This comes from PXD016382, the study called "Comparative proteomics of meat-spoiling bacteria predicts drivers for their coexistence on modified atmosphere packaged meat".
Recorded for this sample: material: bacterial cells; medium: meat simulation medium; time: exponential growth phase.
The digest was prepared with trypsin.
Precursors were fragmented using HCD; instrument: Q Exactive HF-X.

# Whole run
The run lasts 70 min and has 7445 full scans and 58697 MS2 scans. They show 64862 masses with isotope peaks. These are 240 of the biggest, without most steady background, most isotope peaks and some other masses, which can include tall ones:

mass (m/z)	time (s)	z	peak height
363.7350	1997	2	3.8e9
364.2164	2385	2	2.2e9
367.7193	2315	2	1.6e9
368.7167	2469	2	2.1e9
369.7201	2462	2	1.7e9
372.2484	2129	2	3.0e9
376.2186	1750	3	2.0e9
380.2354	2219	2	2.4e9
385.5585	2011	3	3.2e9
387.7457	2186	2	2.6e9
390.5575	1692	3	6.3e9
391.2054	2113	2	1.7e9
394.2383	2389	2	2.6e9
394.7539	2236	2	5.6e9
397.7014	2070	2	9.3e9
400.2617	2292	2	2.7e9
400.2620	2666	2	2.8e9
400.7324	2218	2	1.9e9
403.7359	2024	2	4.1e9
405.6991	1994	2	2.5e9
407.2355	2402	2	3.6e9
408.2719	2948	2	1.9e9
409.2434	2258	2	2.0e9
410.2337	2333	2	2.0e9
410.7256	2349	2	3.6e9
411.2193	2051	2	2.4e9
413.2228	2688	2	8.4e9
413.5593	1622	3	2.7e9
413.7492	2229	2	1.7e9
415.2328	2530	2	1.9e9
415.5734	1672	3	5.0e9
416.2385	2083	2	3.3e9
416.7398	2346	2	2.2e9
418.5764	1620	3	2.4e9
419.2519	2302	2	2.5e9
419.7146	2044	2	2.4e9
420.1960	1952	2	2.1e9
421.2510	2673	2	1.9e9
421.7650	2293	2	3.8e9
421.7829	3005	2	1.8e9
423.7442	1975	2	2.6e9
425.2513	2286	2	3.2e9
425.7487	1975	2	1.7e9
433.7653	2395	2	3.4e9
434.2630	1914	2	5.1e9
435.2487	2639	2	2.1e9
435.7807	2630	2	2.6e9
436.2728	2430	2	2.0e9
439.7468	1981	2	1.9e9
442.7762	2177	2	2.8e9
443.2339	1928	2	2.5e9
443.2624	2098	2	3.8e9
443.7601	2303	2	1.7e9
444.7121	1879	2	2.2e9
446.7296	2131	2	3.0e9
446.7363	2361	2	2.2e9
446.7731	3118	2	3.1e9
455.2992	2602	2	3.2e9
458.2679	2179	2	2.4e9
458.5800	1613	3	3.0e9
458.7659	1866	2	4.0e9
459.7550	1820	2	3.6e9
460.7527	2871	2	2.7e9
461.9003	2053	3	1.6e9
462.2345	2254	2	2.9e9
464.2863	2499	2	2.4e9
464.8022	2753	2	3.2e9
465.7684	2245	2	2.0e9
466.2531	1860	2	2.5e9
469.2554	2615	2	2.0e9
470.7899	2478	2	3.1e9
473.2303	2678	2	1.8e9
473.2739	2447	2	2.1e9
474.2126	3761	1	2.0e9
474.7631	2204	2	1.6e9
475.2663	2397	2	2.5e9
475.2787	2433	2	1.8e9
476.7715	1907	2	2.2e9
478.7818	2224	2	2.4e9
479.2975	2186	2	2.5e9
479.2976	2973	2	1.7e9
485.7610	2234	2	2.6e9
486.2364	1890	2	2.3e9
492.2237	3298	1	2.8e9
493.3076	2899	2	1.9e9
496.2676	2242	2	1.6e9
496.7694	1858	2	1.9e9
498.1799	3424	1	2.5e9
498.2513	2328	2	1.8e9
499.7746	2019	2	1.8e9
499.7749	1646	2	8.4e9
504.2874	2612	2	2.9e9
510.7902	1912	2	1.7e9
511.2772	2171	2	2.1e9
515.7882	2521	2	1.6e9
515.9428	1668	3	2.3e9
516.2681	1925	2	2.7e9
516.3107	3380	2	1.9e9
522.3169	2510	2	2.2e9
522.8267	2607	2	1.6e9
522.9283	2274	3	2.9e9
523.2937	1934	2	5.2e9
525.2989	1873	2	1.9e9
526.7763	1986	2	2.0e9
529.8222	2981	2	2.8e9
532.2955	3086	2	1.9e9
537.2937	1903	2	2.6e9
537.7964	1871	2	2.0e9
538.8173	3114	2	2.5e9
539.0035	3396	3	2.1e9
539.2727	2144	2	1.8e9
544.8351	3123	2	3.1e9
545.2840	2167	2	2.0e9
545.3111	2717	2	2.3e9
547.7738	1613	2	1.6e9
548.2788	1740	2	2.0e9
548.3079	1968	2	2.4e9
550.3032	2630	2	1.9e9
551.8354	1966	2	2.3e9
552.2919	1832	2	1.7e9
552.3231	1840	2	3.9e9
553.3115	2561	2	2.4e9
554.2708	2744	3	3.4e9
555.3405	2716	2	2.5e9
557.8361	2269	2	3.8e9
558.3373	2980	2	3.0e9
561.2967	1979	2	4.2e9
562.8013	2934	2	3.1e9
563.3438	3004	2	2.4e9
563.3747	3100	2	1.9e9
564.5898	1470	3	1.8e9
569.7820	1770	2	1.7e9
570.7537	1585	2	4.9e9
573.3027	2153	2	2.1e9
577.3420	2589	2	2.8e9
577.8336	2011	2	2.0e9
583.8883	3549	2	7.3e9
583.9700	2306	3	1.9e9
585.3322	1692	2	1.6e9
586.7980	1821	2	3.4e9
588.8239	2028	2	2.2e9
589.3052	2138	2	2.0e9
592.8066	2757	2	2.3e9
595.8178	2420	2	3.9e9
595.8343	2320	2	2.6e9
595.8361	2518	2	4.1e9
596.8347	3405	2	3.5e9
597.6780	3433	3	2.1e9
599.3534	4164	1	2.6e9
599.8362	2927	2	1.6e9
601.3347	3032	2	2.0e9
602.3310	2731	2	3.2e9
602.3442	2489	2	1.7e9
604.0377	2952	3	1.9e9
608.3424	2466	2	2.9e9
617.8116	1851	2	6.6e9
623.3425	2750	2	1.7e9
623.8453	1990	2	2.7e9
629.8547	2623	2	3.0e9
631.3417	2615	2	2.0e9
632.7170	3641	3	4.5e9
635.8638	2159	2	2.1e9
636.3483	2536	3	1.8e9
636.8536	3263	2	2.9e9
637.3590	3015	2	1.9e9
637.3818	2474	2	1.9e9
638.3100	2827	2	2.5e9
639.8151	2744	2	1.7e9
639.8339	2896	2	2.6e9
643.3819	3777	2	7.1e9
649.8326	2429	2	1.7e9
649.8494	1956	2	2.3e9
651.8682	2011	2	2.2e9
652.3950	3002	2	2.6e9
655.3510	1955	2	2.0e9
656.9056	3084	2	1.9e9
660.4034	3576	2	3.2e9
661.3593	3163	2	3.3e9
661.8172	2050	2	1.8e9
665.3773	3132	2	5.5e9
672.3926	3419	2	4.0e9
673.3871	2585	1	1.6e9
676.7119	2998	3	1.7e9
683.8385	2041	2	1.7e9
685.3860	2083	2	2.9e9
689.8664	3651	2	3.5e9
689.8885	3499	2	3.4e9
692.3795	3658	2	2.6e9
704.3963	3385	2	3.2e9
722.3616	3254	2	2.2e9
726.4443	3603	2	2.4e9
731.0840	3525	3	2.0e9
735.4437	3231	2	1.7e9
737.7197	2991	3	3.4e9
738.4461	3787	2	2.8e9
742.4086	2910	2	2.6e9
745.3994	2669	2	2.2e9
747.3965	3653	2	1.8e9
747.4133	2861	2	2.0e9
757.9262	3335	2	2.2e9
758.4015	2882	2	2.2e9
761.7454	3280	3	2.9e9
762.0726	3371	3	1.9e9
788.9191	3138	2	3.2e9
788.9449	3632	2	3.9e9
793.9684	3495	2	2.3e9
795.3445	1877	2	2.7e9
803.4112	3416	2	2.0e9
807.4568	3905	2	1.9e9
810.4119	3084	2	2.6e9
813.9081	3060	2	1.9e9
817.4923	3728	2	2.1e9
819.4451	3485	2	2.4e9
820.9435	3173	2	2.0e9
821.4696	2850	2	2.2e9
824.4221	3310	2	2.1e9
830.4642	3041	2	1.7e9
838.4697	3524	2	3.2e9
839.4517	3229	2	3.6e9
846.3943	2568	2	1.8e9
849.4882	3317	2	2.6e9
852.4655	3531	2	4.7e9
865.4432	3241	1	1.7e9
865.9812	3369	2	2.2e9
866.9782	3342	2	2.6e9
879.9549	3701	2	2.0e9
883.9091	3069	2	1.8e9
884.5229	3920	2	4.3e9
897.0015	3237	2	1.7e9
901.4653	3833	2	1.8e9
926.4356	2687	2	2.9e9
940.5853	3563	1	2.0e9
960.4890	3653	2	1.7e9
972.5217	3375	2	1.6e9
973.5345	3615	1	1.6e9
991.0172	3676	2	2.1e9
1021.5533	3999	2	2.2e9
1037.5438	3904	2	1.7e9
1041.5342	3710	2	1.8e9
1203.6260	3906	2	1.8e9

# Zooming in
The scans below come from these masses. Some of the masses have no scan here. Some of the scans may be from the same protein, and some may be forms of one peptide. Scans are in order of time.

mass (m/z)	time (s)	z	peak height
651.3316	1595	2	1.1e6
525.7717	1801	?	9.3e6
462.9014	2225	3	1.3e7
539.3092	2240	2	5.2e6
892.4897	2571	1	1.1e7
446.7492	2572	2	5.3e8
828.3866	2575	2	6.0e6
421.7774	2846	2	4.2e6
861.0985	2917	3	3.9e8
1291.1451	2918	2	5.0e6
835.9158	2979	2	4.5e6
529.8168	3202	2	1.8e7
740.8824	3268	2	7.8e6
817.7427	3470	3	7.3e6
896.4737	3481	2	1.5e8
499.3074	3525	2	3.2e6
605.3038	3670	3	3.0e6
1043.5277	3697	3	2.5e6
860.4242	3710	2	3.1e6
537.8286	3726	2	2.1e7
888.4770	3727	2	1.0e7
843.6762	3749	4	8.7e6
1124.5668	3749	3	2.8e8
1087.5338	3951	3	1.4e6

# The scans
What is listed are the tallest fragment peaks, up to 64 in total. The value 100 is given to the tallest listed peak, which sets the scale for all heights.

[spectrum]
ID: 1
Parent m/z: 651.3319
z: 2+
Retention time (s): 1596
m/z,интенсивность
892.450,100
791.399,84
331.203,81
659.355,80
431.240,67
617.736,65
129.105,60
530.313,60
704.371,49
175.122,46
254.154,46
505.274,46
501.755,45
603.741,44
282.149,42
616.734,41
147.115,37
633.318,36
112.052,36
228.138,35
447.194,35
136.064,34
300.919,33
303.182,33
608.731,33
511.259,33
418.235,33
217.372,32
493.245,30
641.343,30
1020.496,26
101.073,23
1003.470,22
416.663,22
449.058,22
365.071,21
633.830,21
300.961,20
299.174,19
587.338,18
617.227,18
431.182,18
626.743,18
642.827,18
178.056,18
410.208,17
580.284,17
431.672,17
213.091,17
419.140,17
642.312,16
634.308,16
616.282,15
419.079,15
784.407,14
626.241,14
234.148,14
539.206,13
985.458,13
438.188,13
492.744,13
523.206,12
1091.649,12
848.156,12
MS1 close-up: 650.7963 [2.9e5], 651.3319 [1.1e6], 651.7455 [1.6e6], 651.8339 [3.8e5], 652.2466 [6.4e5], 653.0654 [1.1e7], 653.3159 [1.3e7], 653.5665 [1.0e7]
Top candidate: [Gln->pyro-Glu]-QAVQTSAQSSPSK
P(correct): 99%
From: Zinc ribbon domain-containing protein (CNY62_00425, A0A1D2K2M3)
Peak annotations: imm. Q = 101.073; y1-H2O = 129.105; y1 = 147.115; y2 = 234.148; a3 = 254.154; b3 = 282.149; int(AVQ) = 299.174; y3 = 331.203; b4 = 410.208; y4 = 418.235; b5-H2O = 493.245; y10-H2O++ = 501.755; y5 = 505.274; b5 = 511.259; b6-H2O = 580.284; precursor-NH3++ = 642.827; y7 = 704.371; y8 = 791.399; y9 = 892.450; y10-NH3 = 1003.470; y10 = 1020.496

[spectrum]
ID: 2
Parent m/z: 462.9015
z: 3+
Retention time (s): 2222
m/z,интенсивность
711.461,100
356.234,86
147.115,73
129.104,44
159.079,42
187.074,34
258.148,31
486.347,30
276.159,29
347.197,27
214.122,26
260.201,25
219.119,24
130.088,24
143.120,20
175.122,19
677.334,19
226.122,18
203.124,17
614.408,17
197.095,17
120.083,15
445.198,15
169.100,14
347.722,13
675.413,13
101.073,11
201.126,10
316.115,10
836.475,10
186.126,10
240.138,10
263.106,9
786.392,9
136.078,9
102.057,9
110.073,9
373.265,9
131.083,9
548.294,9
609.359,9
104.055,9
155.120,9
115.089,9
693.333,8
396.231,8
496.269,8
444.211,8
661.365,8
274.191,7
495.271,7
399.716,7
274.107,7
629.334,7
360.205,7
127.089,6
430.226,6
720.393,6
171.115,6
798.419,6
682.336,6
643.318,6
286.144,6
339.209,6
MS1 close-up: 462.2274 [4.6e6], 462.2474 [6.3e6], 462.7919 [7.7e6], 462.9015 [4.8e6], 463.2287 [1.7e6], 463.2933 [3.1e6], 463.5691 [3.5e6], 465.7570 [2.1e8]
Top candidate: TGDLMAHATNDLK
P(correct): 99%
From: Efflux ABC transporter (ATP-binding protein) (bmrC, A0A2X0QUT4)
Peak annotations: imm. M = 104.055; imm. H = 110.073; y1-H2O = 129.104; y1-NH3 = 130.088; a2 = 131.083; y1 = 147.115; b2 = 159.079; y2 = 260.201; b3 = 274.107; int(GDL) = 286.144; y7++ = 399.716; y10-H2O++ = 548.294; y12++ = 643.318; y6 = 661.365; y7 = 798.419

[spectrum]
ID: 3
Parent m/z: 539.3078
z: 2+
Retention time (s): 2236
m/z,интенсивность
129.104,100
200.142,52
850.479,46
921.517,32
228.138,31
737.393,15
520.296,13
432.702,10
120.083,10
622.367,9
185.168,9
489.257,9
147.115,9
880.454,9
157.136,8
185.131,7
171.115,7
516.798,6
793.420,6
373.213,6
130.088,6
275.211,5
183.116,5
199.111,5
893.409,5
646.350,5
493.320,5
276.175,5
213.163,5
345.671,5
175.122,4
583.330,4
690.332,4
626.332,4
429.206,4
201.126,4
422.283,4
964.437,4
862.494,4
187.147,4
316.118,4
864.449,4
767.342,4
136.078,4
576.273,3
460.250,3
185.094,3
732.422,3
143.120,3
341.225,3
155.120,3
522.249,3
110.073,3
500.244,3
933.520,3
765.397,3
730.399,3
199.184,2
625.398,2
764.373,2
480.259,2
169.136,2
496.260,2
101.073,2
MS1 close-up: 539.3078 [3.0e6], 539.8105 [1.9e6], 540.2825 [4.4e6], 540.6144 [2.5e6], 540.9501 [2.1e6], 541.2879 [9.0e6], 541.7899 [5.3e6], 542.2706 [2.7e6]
Top candidate: [Carbamidomethyl]-VALDEAFKK
P(correct): 85%
Alternatives: anything else - 15%
From: Trigger factor (tig, A0A1D2L5E3)
Peak annotations: imm. F = 120.083; a1 = 129.104; y1-NH3 = 130.088; y1 = 147.115; int(AL-CO) = 157.136; int(AL) = 185.131; a2 = 200.142; b2 = 228.138; y2 = 275.211; int(FK) = 276.175; int(DEA) = 316.118; b3 = 341.225; y3 = 422.283; int(ALDE) = 429.206; y4 = 493.320; y5 = 622.367; y6 = 737.393; y7 = 850.479; y8 = 921.517

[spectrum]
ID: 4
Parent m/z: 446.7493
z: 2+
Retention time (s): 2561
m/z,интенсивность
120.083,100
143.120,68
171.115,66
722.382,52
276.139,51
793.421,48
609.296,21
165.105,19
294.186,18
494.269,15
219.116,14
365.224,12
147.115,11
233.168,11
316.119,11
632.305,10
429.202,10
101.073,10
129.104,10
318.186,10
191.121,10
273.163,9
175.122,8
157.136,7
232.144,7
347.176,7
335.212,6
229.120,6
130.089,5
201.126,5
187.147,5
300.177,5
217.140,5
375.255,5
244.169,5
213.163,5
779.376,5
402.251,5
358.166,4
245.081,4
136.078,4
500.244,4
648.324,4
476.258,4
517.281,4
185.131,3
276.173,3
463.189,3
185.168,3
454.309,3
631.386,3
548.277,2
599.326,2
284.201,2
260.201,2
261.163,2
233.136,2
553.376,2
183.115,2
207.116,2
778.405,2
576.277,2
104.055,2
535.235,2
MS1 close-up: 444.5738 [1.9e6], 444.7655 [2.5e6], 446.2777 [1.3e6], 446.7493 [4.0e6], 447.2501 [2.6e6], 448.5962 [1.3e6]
Top candidate: VALDEAFK
P(correct): 99%
From: Trigger factor (tig, A0A1D2L5E3)
Peak annotations: imm. F = 120.083; y1-H2O = 129.104; y1-NH3 = 130.089; a2 = 143.120; y1 = 147.115; int(AL-CO) = 157.136; b2 = 171.115; int(AL) = 185.131; int(AF-CO) = 191.121; int(LD-CO) = 201.126; int(AF) = 219.116; int(LD) = 229.120; int(DE) = 245.081; y2-H2O = 276.173; b3 = 284.201; y2 = 294.186; int(DEA) = 316.119; int(LDE) = 358.166; y3 = 365.224; int(ALDE) = 429.202; int(DEAF) = 463.189; y4-H2O = 476.258; y4 = 494.269; y5 = 609.296; y6 = 722.382; y7 = 793.421

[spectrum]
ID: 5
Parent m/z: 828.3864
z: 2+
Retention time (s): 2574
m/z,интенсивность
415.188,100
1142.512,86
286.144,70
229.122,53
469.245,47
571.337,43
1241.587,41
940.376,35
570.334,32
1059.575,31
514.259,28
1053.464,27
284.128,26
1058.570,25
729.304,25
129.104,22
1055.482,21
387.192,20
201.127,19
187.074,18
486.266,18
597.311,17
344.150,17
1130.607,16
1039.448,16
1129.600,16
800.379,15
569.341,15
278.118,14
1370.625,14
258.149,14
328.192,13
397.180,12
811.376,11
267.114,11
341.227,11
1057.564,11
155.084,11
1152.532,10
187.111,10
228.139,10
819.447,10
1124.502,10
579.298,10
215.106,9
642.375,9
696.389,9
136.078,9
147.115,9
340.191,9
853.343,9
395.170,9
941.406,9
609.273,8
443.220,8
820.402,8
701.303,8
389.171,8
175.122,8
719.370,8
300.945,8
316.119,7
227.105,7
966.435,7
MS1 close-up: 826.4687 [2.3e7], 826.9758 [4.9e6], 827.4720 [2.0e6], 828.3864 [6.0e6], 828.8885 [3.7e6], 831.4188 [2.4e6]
Top candidate: ADVEVSDEDVQHELA
P(correct): 99%
From: Trigger factor (tig, A0A1D2L5E3)
Peak annotations: b2 = 187.074; a3 = 258.149; b3 = 286.144; int(VEV) = 328.192; int(DVE) = 344.150; a4 = 387.192; b4-H2O = 397.180; b4 = 415.188; int(DVEV) = 443.220; y4 = 469.245; a5 = 486.266; b5 = 514.259; y5-H2O = 579.298; y5 = 597.311; y9 = 1055.482; y10-H2O = 1124.502; y10 = 1142.512; y11 = 1241.587; y12 = 1370.625

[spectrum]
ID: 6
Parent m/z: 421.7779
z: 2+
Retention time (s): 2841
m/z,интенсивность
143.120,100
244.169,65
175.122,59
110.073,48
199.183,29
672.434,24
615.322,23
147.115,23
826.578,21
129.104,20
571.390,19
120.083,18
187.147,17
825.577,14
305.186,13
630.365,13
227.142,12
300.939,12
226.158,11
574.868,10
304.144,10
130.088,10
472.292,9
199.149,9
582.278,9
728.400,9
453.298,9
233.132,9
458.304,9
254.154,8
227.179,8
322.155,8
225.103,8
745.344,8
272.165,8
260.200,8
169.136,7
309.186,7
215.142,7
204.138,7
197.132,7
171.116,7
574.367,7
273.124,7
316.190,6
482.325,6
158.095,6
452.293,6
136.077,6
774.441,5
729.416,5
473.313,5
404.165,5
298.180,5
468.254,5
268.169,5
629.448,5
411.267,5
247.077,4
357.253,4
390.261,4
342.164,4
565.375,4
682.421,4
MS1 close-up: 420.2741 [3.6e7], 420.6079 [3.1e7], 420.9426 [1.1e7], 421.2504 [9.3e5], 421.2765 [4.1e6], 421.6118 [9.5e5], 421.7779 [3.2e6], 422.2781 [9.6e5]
Top candidate: [Carbamidomethyl]-LTITIPK
P(correct): 90%
From: Trigger factor (tig, A0A1D2L5E3)
Peak annotations: y1-H2O = 129.104; y1-NH3 = 130.088; a1 = 143.120; y1 = 147.115; b1 = 171.116; y2-H2O = 226.158; y2-NH3 = 227.142; y2 = 244.169; b2-H2O = 254.154; b2 = 272.165; int(TIT-H2O) = 298.180; int(TIT) = 316.190; y3 = 357.253; y4 = 458.304; y5 = 571.390; y6 = 672.434

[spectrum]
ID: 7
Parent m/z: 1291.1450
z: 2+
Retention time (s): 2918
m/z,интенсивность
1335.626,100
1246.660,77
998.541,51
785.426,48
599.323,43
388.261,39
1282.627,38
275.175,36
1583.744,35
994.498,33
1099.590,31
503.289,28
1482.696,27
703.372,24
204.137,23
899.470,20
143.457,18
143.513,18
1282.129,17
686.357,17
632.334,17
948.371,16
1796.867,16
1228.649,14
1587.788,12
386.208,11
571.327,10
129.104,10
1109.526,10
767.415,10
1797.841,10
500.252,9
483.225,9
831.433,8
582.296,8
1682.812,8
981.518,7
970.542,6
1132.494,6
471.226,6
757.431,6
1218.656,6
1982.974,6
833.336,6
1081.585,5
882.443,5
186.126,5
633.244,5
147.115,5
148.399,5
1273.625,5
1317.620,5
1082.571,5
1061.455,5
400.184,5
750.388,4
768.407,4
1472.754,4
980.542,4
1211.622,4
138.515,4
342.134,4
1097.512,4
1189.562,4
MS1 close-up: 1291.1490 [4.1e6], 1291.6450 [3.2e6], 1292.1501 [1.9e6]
Top candidate: KAGENVSVNVTFPEDYQAEDLAGK
P(correct): 99%
From: Trigger factor (tig, A0A1D2L5E3)
Peak annotations: y1-H2O = 129.104; y1 = 147.115; y2-H2O = 186.126; y2 = 204.137; y3 = 275.175; int(PED) = 342.134; b4 = 386.208; y4 = 388.261; b5-NH3 = 483.225; b5 = 500.252; y5 = 503.289; a6 = 571.327; b6-NH3 = 582.296; b6 = 599.323; y6 = 632.334; b7 = 686.357; y7 = 703.372; a8 = 757.431; b8-H2O = 767.415; b8-NH3 = 768.407; b8 = 785.426; y8 = 831.433; b9-NH3 = 882.443; b9 = 899.470; a10 = 970.542; b10-NH3 = 981.518; y9 = 994.498; b10 = 998.541; b11-H2O = 1081.585; b11-NH3 = 1082.571; b20++ = 1097.512; b11 = 1099.590; y10 = 1109.526; b12-H2O = 1228.649; b12 = 1246.660; precursor-H2O++ = 1282.129; precursor-NH3++ = 1282.627; y12-H2O = 1317.620; y12 = 1335.626; b14 = 1472.754; y13 = 1482.696; y14 = 1583.744; b15 = 1587.788; y15 = 1682.812; y16 = 1796.867; y18 = 1982.974

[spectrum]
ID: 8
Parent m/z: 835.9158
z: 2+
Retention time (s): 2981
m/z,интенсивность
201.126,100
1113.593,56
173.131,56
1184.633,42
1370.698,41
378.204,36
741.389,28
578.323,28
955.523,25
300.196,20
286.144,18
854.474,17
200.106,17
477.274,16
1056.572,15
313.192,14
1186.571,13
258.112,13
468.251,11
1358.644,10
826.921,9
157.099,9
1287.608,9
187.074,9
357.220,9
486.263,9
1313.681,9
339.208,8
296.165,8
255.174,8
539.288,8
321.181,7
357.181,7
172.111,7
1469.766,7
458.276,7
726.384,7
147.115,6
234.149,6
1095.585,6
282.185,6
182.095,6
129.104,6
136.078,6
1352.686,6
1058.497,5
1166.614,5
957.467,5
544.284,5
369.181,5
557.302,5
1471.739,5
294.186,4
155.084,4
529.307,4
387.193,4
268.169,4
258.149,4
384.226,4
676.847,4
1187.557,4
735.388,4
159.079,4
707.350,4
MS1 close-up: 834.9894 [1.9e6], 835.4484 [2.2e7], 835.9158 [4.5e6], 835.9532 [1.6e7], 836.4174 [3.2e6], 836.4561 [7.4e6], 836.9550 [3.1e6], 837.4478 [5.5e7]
Top candidate: QAIATGATSYYSYFK
P(correct): 90%
From: Zinc ribbon domain-containing protein (CNY62_00425, A0A1D2K2M3)
Peak annotations: y1-H2O = 129.104; imm. Y = 136.078; y1 = 147.115; a2 = 172.111; b2-H2O = 182.095; b2 = 200.106; y2 = 294.186; b3-NH3 = 296.165; b3 = 313.192; b4 = 384.226; b5-NH3 = 468.251; y4 = 544.284; y5 = 707.350; precursor-H2O++ = 826.921; y8 = 1058.497; y11 = 1287.608; y12 = 1358.644; y13 = 1471.739
Likely co-fragmented peptide: SLVGEAGTTLYTVGSSK/2 at m/z 835.45, with b2 = 201.126; y2 = 234.149; b3 = 300.196; y3 = 321.181; b4 = 357.220; y4 = 378.204; y5 = 477.274; b5 = 486.263; b6 = 557.302; y6 = 578.323; y7 = 741.389; y8 = 854.474; y9 = 955.523; y10 = 1056.572; y11 = 1113.593; y12 = 1184.633; y13 = 1313.681; y14 = 1370.698; y15 = 1469.766

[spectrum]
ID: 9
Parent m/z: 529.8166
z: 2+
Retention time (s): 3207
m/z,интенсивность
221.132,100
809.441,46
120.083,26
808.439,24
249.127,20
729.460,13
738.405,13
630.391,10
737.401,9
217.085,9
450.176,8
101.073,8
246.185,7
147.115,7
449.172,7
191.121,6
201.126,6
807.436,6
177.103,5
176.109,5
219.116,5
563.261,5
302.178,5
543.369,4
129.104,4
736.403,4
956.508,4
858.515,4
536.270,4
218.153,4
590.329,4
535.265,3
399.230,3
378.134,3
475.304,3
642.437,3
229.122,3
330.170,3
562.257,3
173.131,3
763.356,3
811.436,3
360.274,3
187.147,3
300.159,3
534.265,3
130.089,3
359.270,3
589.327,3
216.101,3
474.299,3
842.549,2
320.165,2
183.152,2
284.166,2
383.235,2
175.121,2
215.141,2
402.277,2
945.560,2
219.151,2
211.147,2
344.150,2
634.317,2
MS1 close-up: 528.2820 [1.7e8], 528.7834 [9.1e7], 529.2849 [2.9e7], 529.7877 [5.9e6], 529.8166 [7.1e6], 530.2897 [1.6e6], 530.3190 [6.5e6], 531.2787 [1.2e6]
Top candidate: TN[Deamidated]LVLDAIAK
P(correct): 85%
Alternatives: anything else - 15%
From: Trigger factor (tig, A0A1D2L5E3)
Peak annotations: y1-H2O = 129.104; y1-NH3 = 130.089; y1 = 147.115; y2-NH3 = 201.126; b2 = 217.085; y2 = 218.153; a3 = 302.178; b3 = 330.170; y4 = 402.277; y6 = 630.391; y7 = 729.460; y8 = 842.549

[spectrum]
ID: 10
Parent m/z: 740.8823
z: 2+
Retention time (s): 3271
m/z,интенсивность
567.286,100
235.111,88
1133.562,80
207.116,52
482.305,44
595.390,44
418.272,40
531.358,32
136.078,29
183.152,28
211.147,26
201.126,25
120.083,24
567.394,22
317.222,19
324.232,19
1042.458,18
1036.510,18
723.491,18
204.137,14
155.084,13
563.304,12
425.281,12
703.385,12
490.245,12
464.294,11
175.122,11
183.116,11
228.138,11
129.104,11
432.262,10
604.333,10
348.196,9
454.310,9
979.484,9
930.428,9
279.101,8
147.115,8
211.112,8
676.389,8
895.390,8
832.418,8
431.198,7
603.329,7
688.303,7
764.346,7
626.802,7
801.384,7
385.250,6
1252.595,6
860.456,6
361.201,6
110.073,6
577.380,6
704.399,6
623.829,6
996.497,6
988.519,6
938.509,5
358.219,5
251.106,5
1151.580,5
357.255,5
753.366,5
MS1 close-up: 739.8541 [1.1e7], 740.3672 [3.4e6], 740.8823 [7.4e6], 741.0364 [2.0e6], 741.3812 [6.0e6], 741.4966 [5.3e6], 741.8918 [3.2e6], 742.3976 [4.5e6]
Top candidate: SFIPGFEEQLEGK
P(correct): 98%
From: Trigger factor (tig, A0A1D2L5E3)
Peak annotations: imm. F = 120.083; y1-H2O = 129.104; y1 = 147.115; y2 = 204.137; a2 = 207.116; b2 = 235.111; b3 = 348.196; int(FIP) = 358.219; int(PGFE) = 431.198; y8++ = 490.245; y10++ = 567.286; y11++ = 623.829; int(PGFEEQ) = 688.303; y7 = 832.418; y8 = 979.484; y9 = 1036.510; y10 = 1133.562

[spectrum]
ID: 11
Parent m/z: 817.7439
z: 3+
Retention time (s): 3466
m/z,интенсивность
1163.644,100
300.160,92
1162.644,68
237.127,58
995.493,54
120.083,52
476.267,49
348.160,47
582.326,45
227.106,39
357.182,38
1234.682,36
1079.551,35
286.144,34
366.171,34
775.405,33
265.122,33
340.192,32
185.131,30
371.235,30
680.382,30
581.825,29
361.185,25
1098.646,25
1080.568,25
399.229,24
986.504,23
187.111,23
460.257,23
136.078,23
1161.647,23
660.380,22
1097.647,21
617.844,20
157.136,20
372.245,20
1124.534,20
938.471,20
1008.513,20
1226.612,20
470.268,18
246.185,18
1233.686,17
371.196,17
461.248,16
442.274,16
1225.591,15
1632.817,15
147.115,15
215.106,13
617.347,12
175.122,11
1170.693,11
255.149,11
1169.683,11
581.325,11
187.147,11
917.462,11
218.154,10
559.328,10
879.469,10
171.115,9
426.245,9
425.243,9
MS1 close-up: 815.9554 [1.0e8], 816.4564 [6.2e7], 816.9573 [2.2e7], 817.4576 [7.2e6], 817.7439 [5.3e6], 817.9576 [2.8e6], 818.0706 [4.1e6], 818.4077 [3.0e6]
Top candidate: LTAIHDDIEAFTEGYDTVVGER
P(correct): 90%
From: Efflux ABC transporter (ATP-binding protein) (bmrC, A0A2X0QUT4)
Peak annotations: imm. F = 120.083; imm. Y = 136.078; y1 = 175.122; a2 = 187.147; int(VGE) = 286.144; int(EAF) = 348.160; y3 = 361.185; y4 = 460.257; int(IEAF) = 461.248; y5 = 559.328; y6 = 660.380; y7 = 775.405; b8 = 879.469; y8 = 938.471; y9 = 995.493; b9 = 1008.513; b10 = 1079.551; y10 = 1124.534; y11 = 1225.591; b11 = 1226.612

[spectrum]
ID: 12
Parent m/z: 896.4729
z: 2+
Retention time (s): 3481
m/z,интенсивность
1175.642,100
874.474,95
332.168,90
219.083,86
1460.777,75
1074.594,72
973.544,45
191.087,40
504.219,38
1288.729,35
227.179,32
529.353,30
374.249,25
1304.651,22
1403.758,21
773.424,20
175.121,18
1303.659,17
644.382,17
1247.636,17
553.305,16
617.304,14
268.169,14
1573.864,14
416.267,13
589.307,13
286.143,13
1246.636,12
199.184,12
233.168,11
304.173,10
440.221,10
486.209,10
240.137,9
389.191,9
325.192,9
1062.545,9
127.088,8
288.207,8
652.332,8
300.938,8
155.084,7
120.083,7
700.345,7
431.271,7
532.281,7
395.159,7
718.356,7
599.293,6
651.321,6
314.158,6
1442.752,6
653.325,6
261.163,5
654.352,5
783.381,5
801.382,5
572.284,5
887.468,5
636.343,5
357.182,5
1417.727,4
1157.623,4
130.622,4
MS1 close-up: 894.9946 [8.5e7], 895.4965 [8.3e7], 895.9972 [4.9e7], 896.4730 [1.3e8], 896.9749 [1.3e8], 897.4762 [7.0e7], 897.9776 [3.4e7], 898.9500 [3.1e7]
Top candidate: M[Oxidation]ALGDLTTVTEDLQIR
P(correct): 99%
From: Trigger factor (tig, A0A1D2L5E3)
Peak annotations: b2-CH4SO = 155.084; y1 = 175.121; a2 = 191.087; b2 = 219.083; b3-CH4SO = 268.169; int(LGD) = 286.143; y2 = 288.207; a3 = 304.173; b3-H2O = 314.158; b4-CH4SO = 325.192; b3 = 332.168; int(DLQ) = 357.182; b4 = 389.191; y3 = 416.267; b5-CH4SO = 440.221; b5-H2O = 486.209; b5 = 504.219; y4 = 529.353; b6-CH4SO = 553.305; a6 = 589.307; b6-H2O = 599.293; b6 = 617.304; y5 = 644.382; b7-CH4SO = 654.352; b7-H2O = 700.345; b7 = 718.356; y6 = 773.424; y7 = 874.474; precursor-H2O++ = 887.468; y8 = 973.544; y9 = 1074.594; y10-H2O = 1157.623; y10 = 1175.642; y11 = 1288.729; y12 = 1403.758; y13 = 1460.777; y14 = 1573.864

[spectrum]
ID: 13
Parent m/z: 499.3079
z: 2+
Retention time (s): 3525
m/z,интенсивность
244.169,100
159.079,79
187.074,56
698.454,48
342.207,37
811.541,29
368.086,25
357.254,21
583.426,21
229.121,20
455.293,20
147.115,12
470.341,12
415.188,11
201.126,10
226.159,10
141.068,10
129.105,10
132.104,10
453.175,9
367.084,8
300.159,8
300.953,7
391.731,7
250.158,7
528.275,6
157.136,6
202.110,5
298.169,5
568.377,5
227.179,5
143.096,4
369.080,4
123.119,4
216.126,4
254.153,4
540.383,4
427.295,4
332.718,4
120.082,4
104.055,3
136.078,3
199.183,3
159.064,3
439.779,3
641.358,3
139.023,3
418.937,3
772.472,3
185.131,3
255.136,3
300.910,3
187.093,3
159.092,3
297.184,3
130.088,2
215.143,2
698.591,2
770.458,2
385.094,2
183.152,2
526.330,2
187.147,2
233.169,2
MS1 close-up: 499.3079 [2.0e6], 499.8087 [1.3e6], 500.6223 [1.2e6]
Top candidate: DALDILLPK
P(correct): 99%
From: Trigger factor (tig, A0A1D2L5E3)
Peak annotations: y1-H2O = 129.105; y1-NH3 = 130.088; y1 = 147.115; int(AL-CO) = 157.136; a2 = 159.079; int(AL) = 185.131; b2 = 187.074; int(IL-CO) = 199.183; int(LD-CO) = 201.126; y2-H2O = 226.159; int(IL) = 227.179; int(LD) = 229.121; y2 = 244.169; b3 = 300.159; int(LDI) = 342.207; y3 = 357.254; b4 = 415.188; int(LDIL) = 455.293; y4 = 470.341; b5 = 528.275; y5 = 583.426; b6 = 641.358; y6 = 698.454; y7 = 811.541

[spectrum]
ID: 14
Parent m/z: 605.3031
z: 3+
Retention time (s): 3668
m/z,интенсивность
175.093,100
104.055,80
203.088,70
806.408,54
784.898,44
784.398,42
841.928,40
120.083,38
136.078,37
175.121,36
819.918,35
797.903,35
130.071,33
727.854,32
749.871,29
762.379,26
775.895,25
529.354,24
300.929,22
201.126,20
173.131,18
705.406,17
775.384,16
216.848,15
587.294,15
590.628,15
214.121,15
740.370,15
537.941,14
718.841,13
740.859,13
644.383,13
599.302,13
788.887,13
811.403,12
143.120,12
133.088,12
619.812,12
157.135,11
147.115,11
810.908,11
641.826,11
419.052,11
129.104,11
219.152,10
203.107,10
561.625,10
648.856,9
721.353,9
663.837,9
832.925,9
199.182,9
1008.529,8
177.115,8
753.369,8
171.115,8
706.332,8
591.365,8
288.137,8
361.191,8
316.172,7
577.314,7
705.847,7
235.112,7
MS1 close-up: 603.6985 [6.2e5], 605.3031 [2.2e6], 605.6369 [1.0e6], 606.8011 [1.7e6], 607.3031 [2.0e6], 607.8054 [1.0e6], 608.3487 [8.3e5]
Top candidate: MALGDLTTVTEDLQIR with a calcium ion in place of two protons (+37.947 Da) (unlocalised)
P(correct): 40%
Alternatives: anything else - 60%
From: Trigger factor (tig, A0A1D2L5E3), if the peptide is right
Peak annotations: imm. M = 104.055; a2 = 175.093; y1 = 175.121; b2 = 203.088; b3 = 316.172; y4 = 529.354; y14+++ = 537.941; y15+++ = 561.625; precursor-H2O+++ = 599.302; y5 = 644.383; y12++ = 721.353; y13-H2O++ = 740.859; y13++ = 749.871; y14-NH3++ = 797.903; y14++ = 806.408; y15-H2O++ = 832.925; y15++ = 841.928

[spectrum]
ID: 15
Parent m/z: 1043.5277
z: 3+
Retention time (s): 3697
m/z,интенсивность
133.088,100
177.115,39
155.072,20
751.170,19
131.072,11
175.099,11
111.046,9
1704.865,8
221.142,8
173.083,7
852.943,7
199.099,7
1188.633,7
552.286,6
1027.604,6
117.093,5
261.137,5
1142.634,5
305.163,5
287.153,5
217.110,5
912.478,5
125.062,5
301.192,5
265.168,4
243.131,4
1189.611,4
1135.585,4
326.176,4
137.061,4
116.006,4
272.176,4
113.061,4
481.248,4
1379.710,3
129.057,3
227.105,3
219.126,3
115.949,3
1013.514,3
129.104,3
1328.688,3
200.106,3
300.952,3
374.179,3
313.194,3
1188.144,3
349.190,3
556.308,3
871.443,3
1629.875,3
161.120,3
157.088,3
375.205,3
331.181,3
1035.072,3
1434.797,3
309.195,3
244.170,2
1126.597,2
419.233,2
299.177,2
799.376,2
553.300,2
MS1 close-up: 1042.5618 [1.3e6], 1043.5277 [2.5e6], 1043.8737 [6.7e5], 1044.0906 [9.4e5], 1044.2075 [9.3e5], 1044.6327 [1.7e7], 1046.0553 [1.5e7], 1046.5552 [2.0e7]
Top candidate: QALGQAVENAEVDVPEVMIEQETEMLKK
P(correct): 60%
Alternatives: anything else - 40%
From: Trigger factor (tig, A0A1D2L5E3), if the peptide is right
Peak annotations: y1-H2O = 129.104; b2 = 200.106; b3 = 313.194; b5-NH3 = 481.248; b6-NH3 = 552.286; y14++ = 852.943; y9 = 1135.585; y11 = 1379.710; y14 = 1704.865

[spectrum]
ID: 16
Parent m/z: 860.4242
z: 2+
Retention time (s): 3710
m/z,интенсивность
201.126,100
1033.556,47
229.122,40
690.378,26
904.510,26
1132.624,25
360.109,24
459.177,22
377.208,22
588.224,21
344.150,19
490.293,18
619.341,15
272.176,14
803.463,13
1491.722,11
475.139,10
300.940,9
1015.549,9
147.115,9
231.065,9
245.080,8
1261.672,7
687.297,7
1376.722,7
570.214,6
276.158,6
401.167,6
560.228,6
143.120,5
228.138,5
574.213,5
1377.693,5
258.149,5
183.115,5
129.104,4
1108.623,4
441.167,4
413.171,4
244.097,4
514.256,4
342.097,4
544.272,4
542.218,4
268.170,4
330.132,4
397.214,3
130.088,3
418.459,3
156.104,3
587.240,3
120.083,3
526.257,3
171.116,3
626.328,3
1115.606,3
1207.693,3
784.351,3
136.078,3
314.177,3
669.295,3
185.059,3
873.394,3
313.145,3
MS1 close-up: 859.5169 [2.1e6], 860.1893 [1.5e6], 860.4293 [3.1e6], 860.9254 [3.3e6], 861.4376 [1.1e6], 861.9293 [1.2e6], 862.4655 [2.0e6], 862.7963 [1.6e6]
Top candidate: DIDN[Deamidated]EVETLAELTEK
P(correct): 99%
From: Trigger factor (tig, A0A1D2L5E3)
Peak annotations: y1-H2O = 129.104; y1-NH3 = 130.088; y1 = 147.115; a2 = 201.126; b2 = 229.122; int(DN[Deamidated]) = 231.065; int(N[Deamidated]E) = 245.080; y2-H2O = 258.149; y2 = 276.158; int(LAE) = 314.177; int(DN[Deamidated]E-H2O) = 342.097; b3 = 344.150; int(DN[Deamidated]E) = 360.109; y3 = 377.208; b4-H2O = 441.167; b4 = 459.177; y4 = 490.293; a5 = 560.228; b5-H2O = 570.214; b5 = 588.224; y5 = 619.341; b6 = 687.297; y6 = 690.378; y7 = 803.463; y8 = 904.510; y9-H2O = 1015.549; y9 = 1033.556; y10-NH3 = 1115.606; y10 = 1132.624; y11 = 1261.672; y13 = 1491.722

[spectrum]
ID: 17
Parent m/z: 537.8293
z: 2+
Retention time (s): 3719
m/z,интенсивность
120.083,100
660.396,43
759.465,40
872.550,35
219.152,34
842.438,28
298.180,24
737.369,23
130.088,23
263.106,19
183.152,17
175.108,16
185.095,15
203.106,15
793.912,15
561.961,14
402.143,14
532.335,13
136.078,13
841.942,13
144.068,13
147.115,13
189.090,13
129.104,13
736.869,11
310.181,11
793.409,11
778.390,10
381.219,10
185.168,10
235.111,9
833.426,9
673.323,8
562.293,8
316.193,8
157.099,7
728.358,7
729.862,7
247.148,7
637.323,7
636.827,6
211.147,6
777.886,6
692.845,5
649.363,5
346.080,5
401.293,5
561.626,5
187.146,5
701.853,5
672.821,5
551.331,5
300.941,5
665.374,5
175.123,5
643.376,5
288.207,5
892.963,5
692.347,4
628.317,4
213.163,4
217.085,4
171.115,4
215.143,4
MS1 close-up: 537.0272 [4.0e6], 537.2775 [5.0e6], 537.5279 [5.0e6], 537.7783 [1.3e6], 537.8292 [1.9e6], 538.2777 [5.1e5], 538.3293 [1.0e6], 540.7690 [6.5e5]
Top candidate: TTLVQMLLR
P(correct): 99%
From: Efflux ABC transporter (ATP-binding protein) (bmrC, A0A2X0QUT4)
Peak annotations: a2 = 175.108; y1 = 175.123; b2-H2O = 185.095; b2 = 203.106; y2 = 288.207; b3-H2O = 298.180; b3 = 316.193; y3 = 401.293; y4 = 532.335; y5 = 660.396; y6 = 759.465; y7 = 872.550

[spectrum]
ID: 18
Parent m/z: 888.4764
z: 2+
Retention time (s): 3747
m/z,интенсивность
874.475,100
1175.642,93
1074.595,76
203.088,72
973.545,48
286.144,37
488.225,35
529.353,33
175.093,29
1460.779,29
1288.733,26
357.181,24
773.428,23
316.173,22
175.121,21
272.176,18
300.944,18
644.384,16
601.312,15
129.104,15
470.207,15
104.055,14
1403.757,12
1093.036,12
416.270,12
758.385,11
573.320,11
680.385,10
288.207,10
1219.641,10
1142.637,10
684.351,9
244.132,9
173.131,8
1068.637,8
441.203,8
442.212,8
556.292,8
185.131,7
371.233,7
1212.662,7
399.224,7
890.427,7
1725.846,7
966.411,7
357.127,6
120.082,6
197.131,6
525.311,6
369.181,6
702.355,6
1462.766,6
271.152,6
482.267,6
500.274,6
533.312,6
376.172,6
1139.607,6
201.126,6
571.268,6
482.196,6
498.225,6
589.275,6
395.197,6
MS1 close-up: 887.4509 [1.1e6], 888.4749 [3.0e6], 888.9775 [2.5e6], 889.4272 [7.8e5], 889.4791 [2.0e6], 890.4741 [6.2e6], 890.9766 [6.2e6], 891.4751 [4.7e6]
Against scan 12, this peptide measures about 15.99 Da lighter. The peaks in common include scan 12's y6, y7, y8, y9, y10, y11, y12 and y13. Moved by the same mass: that scan's b2 to 203.088, b3 to 316.173, b5 to 488.225, b6 to 601.312, b7 to 702.355.
Top candidate: MALGDLTTVTEDLQIR
P(correct): 99%
From: Trigger factor (tig, A0A1D2L5E3)
Peak annotations: imm. M = 104.055; int(TV-CO) = 173.131; a2 = 175.093; y1 = 175.121; int(AL) = 185.131; int(TV) = 201.126; b2 = 203.088; int(LGD) = 286.144; y2 = 288.207; b3 = 316.173; int(DLQ) = 357.181; y3 = 416.270; b5 = 488.225; y4 = 529.353; b6 = 601.312; y5 = 644.384; b7-H2O = 684.351; b7 = 702.355; y6 = 773.428; y7 = 874.475; y8 = 973.545; y9 = 1074.595; y10 = 1175.642; y11 = 1288.733; y12 = 1403.757; y13 = 1460.779

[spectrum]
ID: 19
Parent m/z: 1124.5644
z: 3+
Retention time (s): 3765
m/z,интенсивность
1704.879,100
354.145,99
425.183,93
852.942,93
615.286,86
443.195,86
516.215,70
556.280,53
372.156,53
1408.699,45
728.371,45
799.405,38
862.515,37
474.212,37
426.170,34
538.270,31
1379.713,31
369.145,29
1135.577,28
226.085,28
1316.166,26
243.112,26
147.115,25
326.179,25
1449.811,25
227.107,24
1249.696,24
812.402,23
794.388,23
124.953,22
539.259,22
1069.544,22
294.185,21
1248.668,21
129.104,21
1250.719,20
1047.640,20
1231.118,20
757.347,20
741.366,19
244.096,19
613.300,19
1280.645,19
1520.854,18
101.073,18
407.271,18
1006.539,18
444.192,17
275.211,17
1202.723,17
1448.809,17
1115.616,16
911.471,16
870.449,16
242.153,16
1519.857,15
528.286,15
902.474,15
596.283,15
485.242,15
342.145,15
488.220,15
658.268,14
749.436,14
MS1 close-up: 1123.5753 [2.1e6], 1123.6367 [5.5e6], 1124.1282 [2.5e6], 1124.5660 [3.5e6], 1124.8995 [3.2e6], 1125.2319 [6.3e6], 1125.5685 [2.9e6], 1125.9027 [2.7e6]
Top candidate: ENQALGQAVENAEVDVPEVMIEQETEMLKK
P(correct): 99%
From: Trigger factor (tig, A0A1D2L5E3)
Peak annotations: imm. Q = 101.073; y1-H2O = 129.104; y1 = 147.115; b2-H2O = 226.085; int(PE) = 227.107; int(ALG) = 242.153; int(NQ) = 243.112; b2 = 244.096; y2 = 275.211; b3-H2O = 354.145; b3 = 372.156; b4-H2O = 425.183; b4-NH3 = 426.170; b4 = 443.195; a5 = 528.286; b5-H2O = 538.270; b5-NH3 = 539.259; b5 = 556.280; b6-NH3 = 596.283; b6 = 613.300; b7 = 741.366; y6 = 749.436; b8-H2O = 794.388; b8 = 812.402; y14++ = 852.942; y15++ = 902.474; b9 = 911.471; y8 = 1006.539; y9 = 1135.577; y21++ = 1231.118; y10 = 1248.668; y22++ = 1280.645; y23++ = 1316.166; y11 = 1379.713; y25++ = 1408.699; y14 = 1704.879

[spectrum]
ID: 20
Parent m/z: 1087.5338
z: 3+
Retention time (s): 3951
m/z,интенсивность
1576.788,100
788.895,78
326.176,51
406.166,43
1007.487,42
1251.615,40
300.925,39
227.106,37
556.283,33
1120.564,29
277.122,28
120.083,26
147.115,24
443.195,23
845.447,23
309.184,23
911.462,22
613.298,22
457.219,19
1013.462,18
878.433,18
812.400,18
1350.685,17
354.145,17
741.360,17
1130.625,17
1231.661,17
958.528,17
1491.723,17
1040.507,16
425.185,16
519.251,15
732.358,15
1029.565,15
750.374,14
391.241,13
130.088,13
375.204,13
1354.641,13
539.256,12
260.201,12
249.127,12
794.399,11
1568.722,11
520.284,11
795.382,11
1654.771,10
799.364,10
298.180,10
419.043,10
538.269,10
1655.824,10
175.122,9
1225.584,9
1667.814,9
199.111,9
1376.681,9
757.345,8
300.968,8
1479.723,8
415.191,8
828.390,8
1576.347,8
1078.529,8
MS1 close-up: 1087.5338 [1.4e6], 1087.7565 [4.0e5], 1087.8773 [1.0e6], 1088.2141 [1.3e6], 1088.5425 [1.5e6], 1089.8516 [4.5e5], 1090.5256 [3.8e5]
Top candidate: ENQALGQAVENAEVDVP[Oxidation]EVMIEQETEMLK isolated at M+1
P(correct): 98%
From: Trigger factor (tig, A0A1D2L5E3)
Peak annotations: y1-NH3 = 130.088; y1 = 147.115; y2 = 260.201; b3-H2O = 354.145; y3 = 391.241; b4-H2O = 425.185; b4 = 443.195; y4 = 520.284; b5-H2O = 538.269; b5-NH3 = 539.256; b5 = 556.283; b6 = 613.298; y6-H2O = 732.358; b7 = 741.360; y6 = 750.374; b8-H2O = 794.399; b8-NH3 = 795.382; b8 = 812.400; y7 = 878.433; b9 = 911.462; y8 = 1007.487; b10 = 1040.507; y9 = 1120.564; b12 = 1225.584; y10 = 1251.615; y11 = 1350.685; b13 = 1354.641; y12 = 1479.723; b15 = 1568.722; b16 = 1667.814

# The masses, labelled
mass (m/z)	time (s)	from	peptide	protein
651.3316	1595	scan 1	[Gln->pyro-Glu]-QAVQTSAQSSPSK	Zinc ribbon domain-containing protein (A0A1D2K2M3)
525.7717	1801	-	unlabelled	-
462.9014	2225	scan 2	TGDLMAHATNDLK	bmrC
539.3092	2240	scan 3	[Carbamidomethyl]-VALDEAFKK	tig
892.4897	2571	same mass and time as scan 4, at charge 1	VALDEAFK	tig
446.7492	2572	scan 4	VALDEAFK	tig
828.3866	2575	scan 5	ADVEVSDEDVQHELA	tig
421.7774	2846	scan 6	[Carbamidomethyl]-LTITIPK	tig
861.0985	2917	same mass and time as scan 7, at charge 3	KAGENVSVNVTFPEDYQAEDLAGK	tig
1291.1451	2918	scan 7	KAGENVSVNVTFPEDYQAEDLAGK	tig
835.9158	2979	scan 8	QAIATGATSYYSYFK	Zinc ribbon domain-containing protein (A0A1D2K2M3)
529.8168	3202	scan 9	TN[Deamidated]LVLDAIAK	tig
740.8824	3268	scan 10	SFIPGFEEQLEGK	tig
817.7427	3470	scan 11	LTAIHDDIEAFTEGYDTVVGER	bmrC
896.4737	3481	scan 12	M[Oxidation]ALGDLTTVTEDLQIR	tig
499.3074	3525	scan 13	DALDILLPK	tig
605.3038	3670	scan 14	MALGDLTTVTEDLQIR plus a calcium ion in place of two protons (+37.947 Da), site not determined (only a guess)	tig, if the peptide is right
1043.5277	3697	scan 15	QALGQAVENAEVDVPEVMIEQETEMLKK (uncertain)	tig, if the peptide is right
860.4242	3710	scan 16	DIDN[Deamidated]EVETLAELTEK	tig
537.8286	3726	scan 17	TTLVQMLLR	bmrC
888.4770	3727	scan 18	MALGDLTTVTEDLQIR	tig
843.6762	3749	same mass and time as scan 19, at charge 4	ENQALGQAVENAEVDVPEVMIEQETEMLKK	tig
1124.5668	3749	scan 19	ENQALGQAVENAEVDVPEVMIEQETEMLKK	tig
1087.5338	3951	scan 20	ENQALGQAVENAEVDVP[Oxidation]EVMIEQETEMLK isolated at M+1	tig

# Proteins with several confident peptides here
- Scans 1 and 8: 2 peptides of Zinc ribbon domain-containing protein (CNY62_00425, A0A1D2K2M3). These scans cover residues 47-59 and 63-77 of its 309 residues.
- Scans 2, 11 and 17: 3 peptides of Efflux ABC transporter (ATP-binding protein) (bmrC, A0A2X0QUT4). These scans cover residues 113-125, 376-384 and 448-469 of its 582 residues.
- Scans 3, 4, 5, 6, 7, 9, 10, 12, 13, 16, 18, 19 and 20: 12 peptides of Trigger factor (tig, A0A1D2L5E3). These scans cover residues 15-21, 26-34, 66-74, 129-143, 194-230, 256-270, 288-317, 358-367 and 398-413 of its 426 residues. Scans 14 and 15 may belong here too.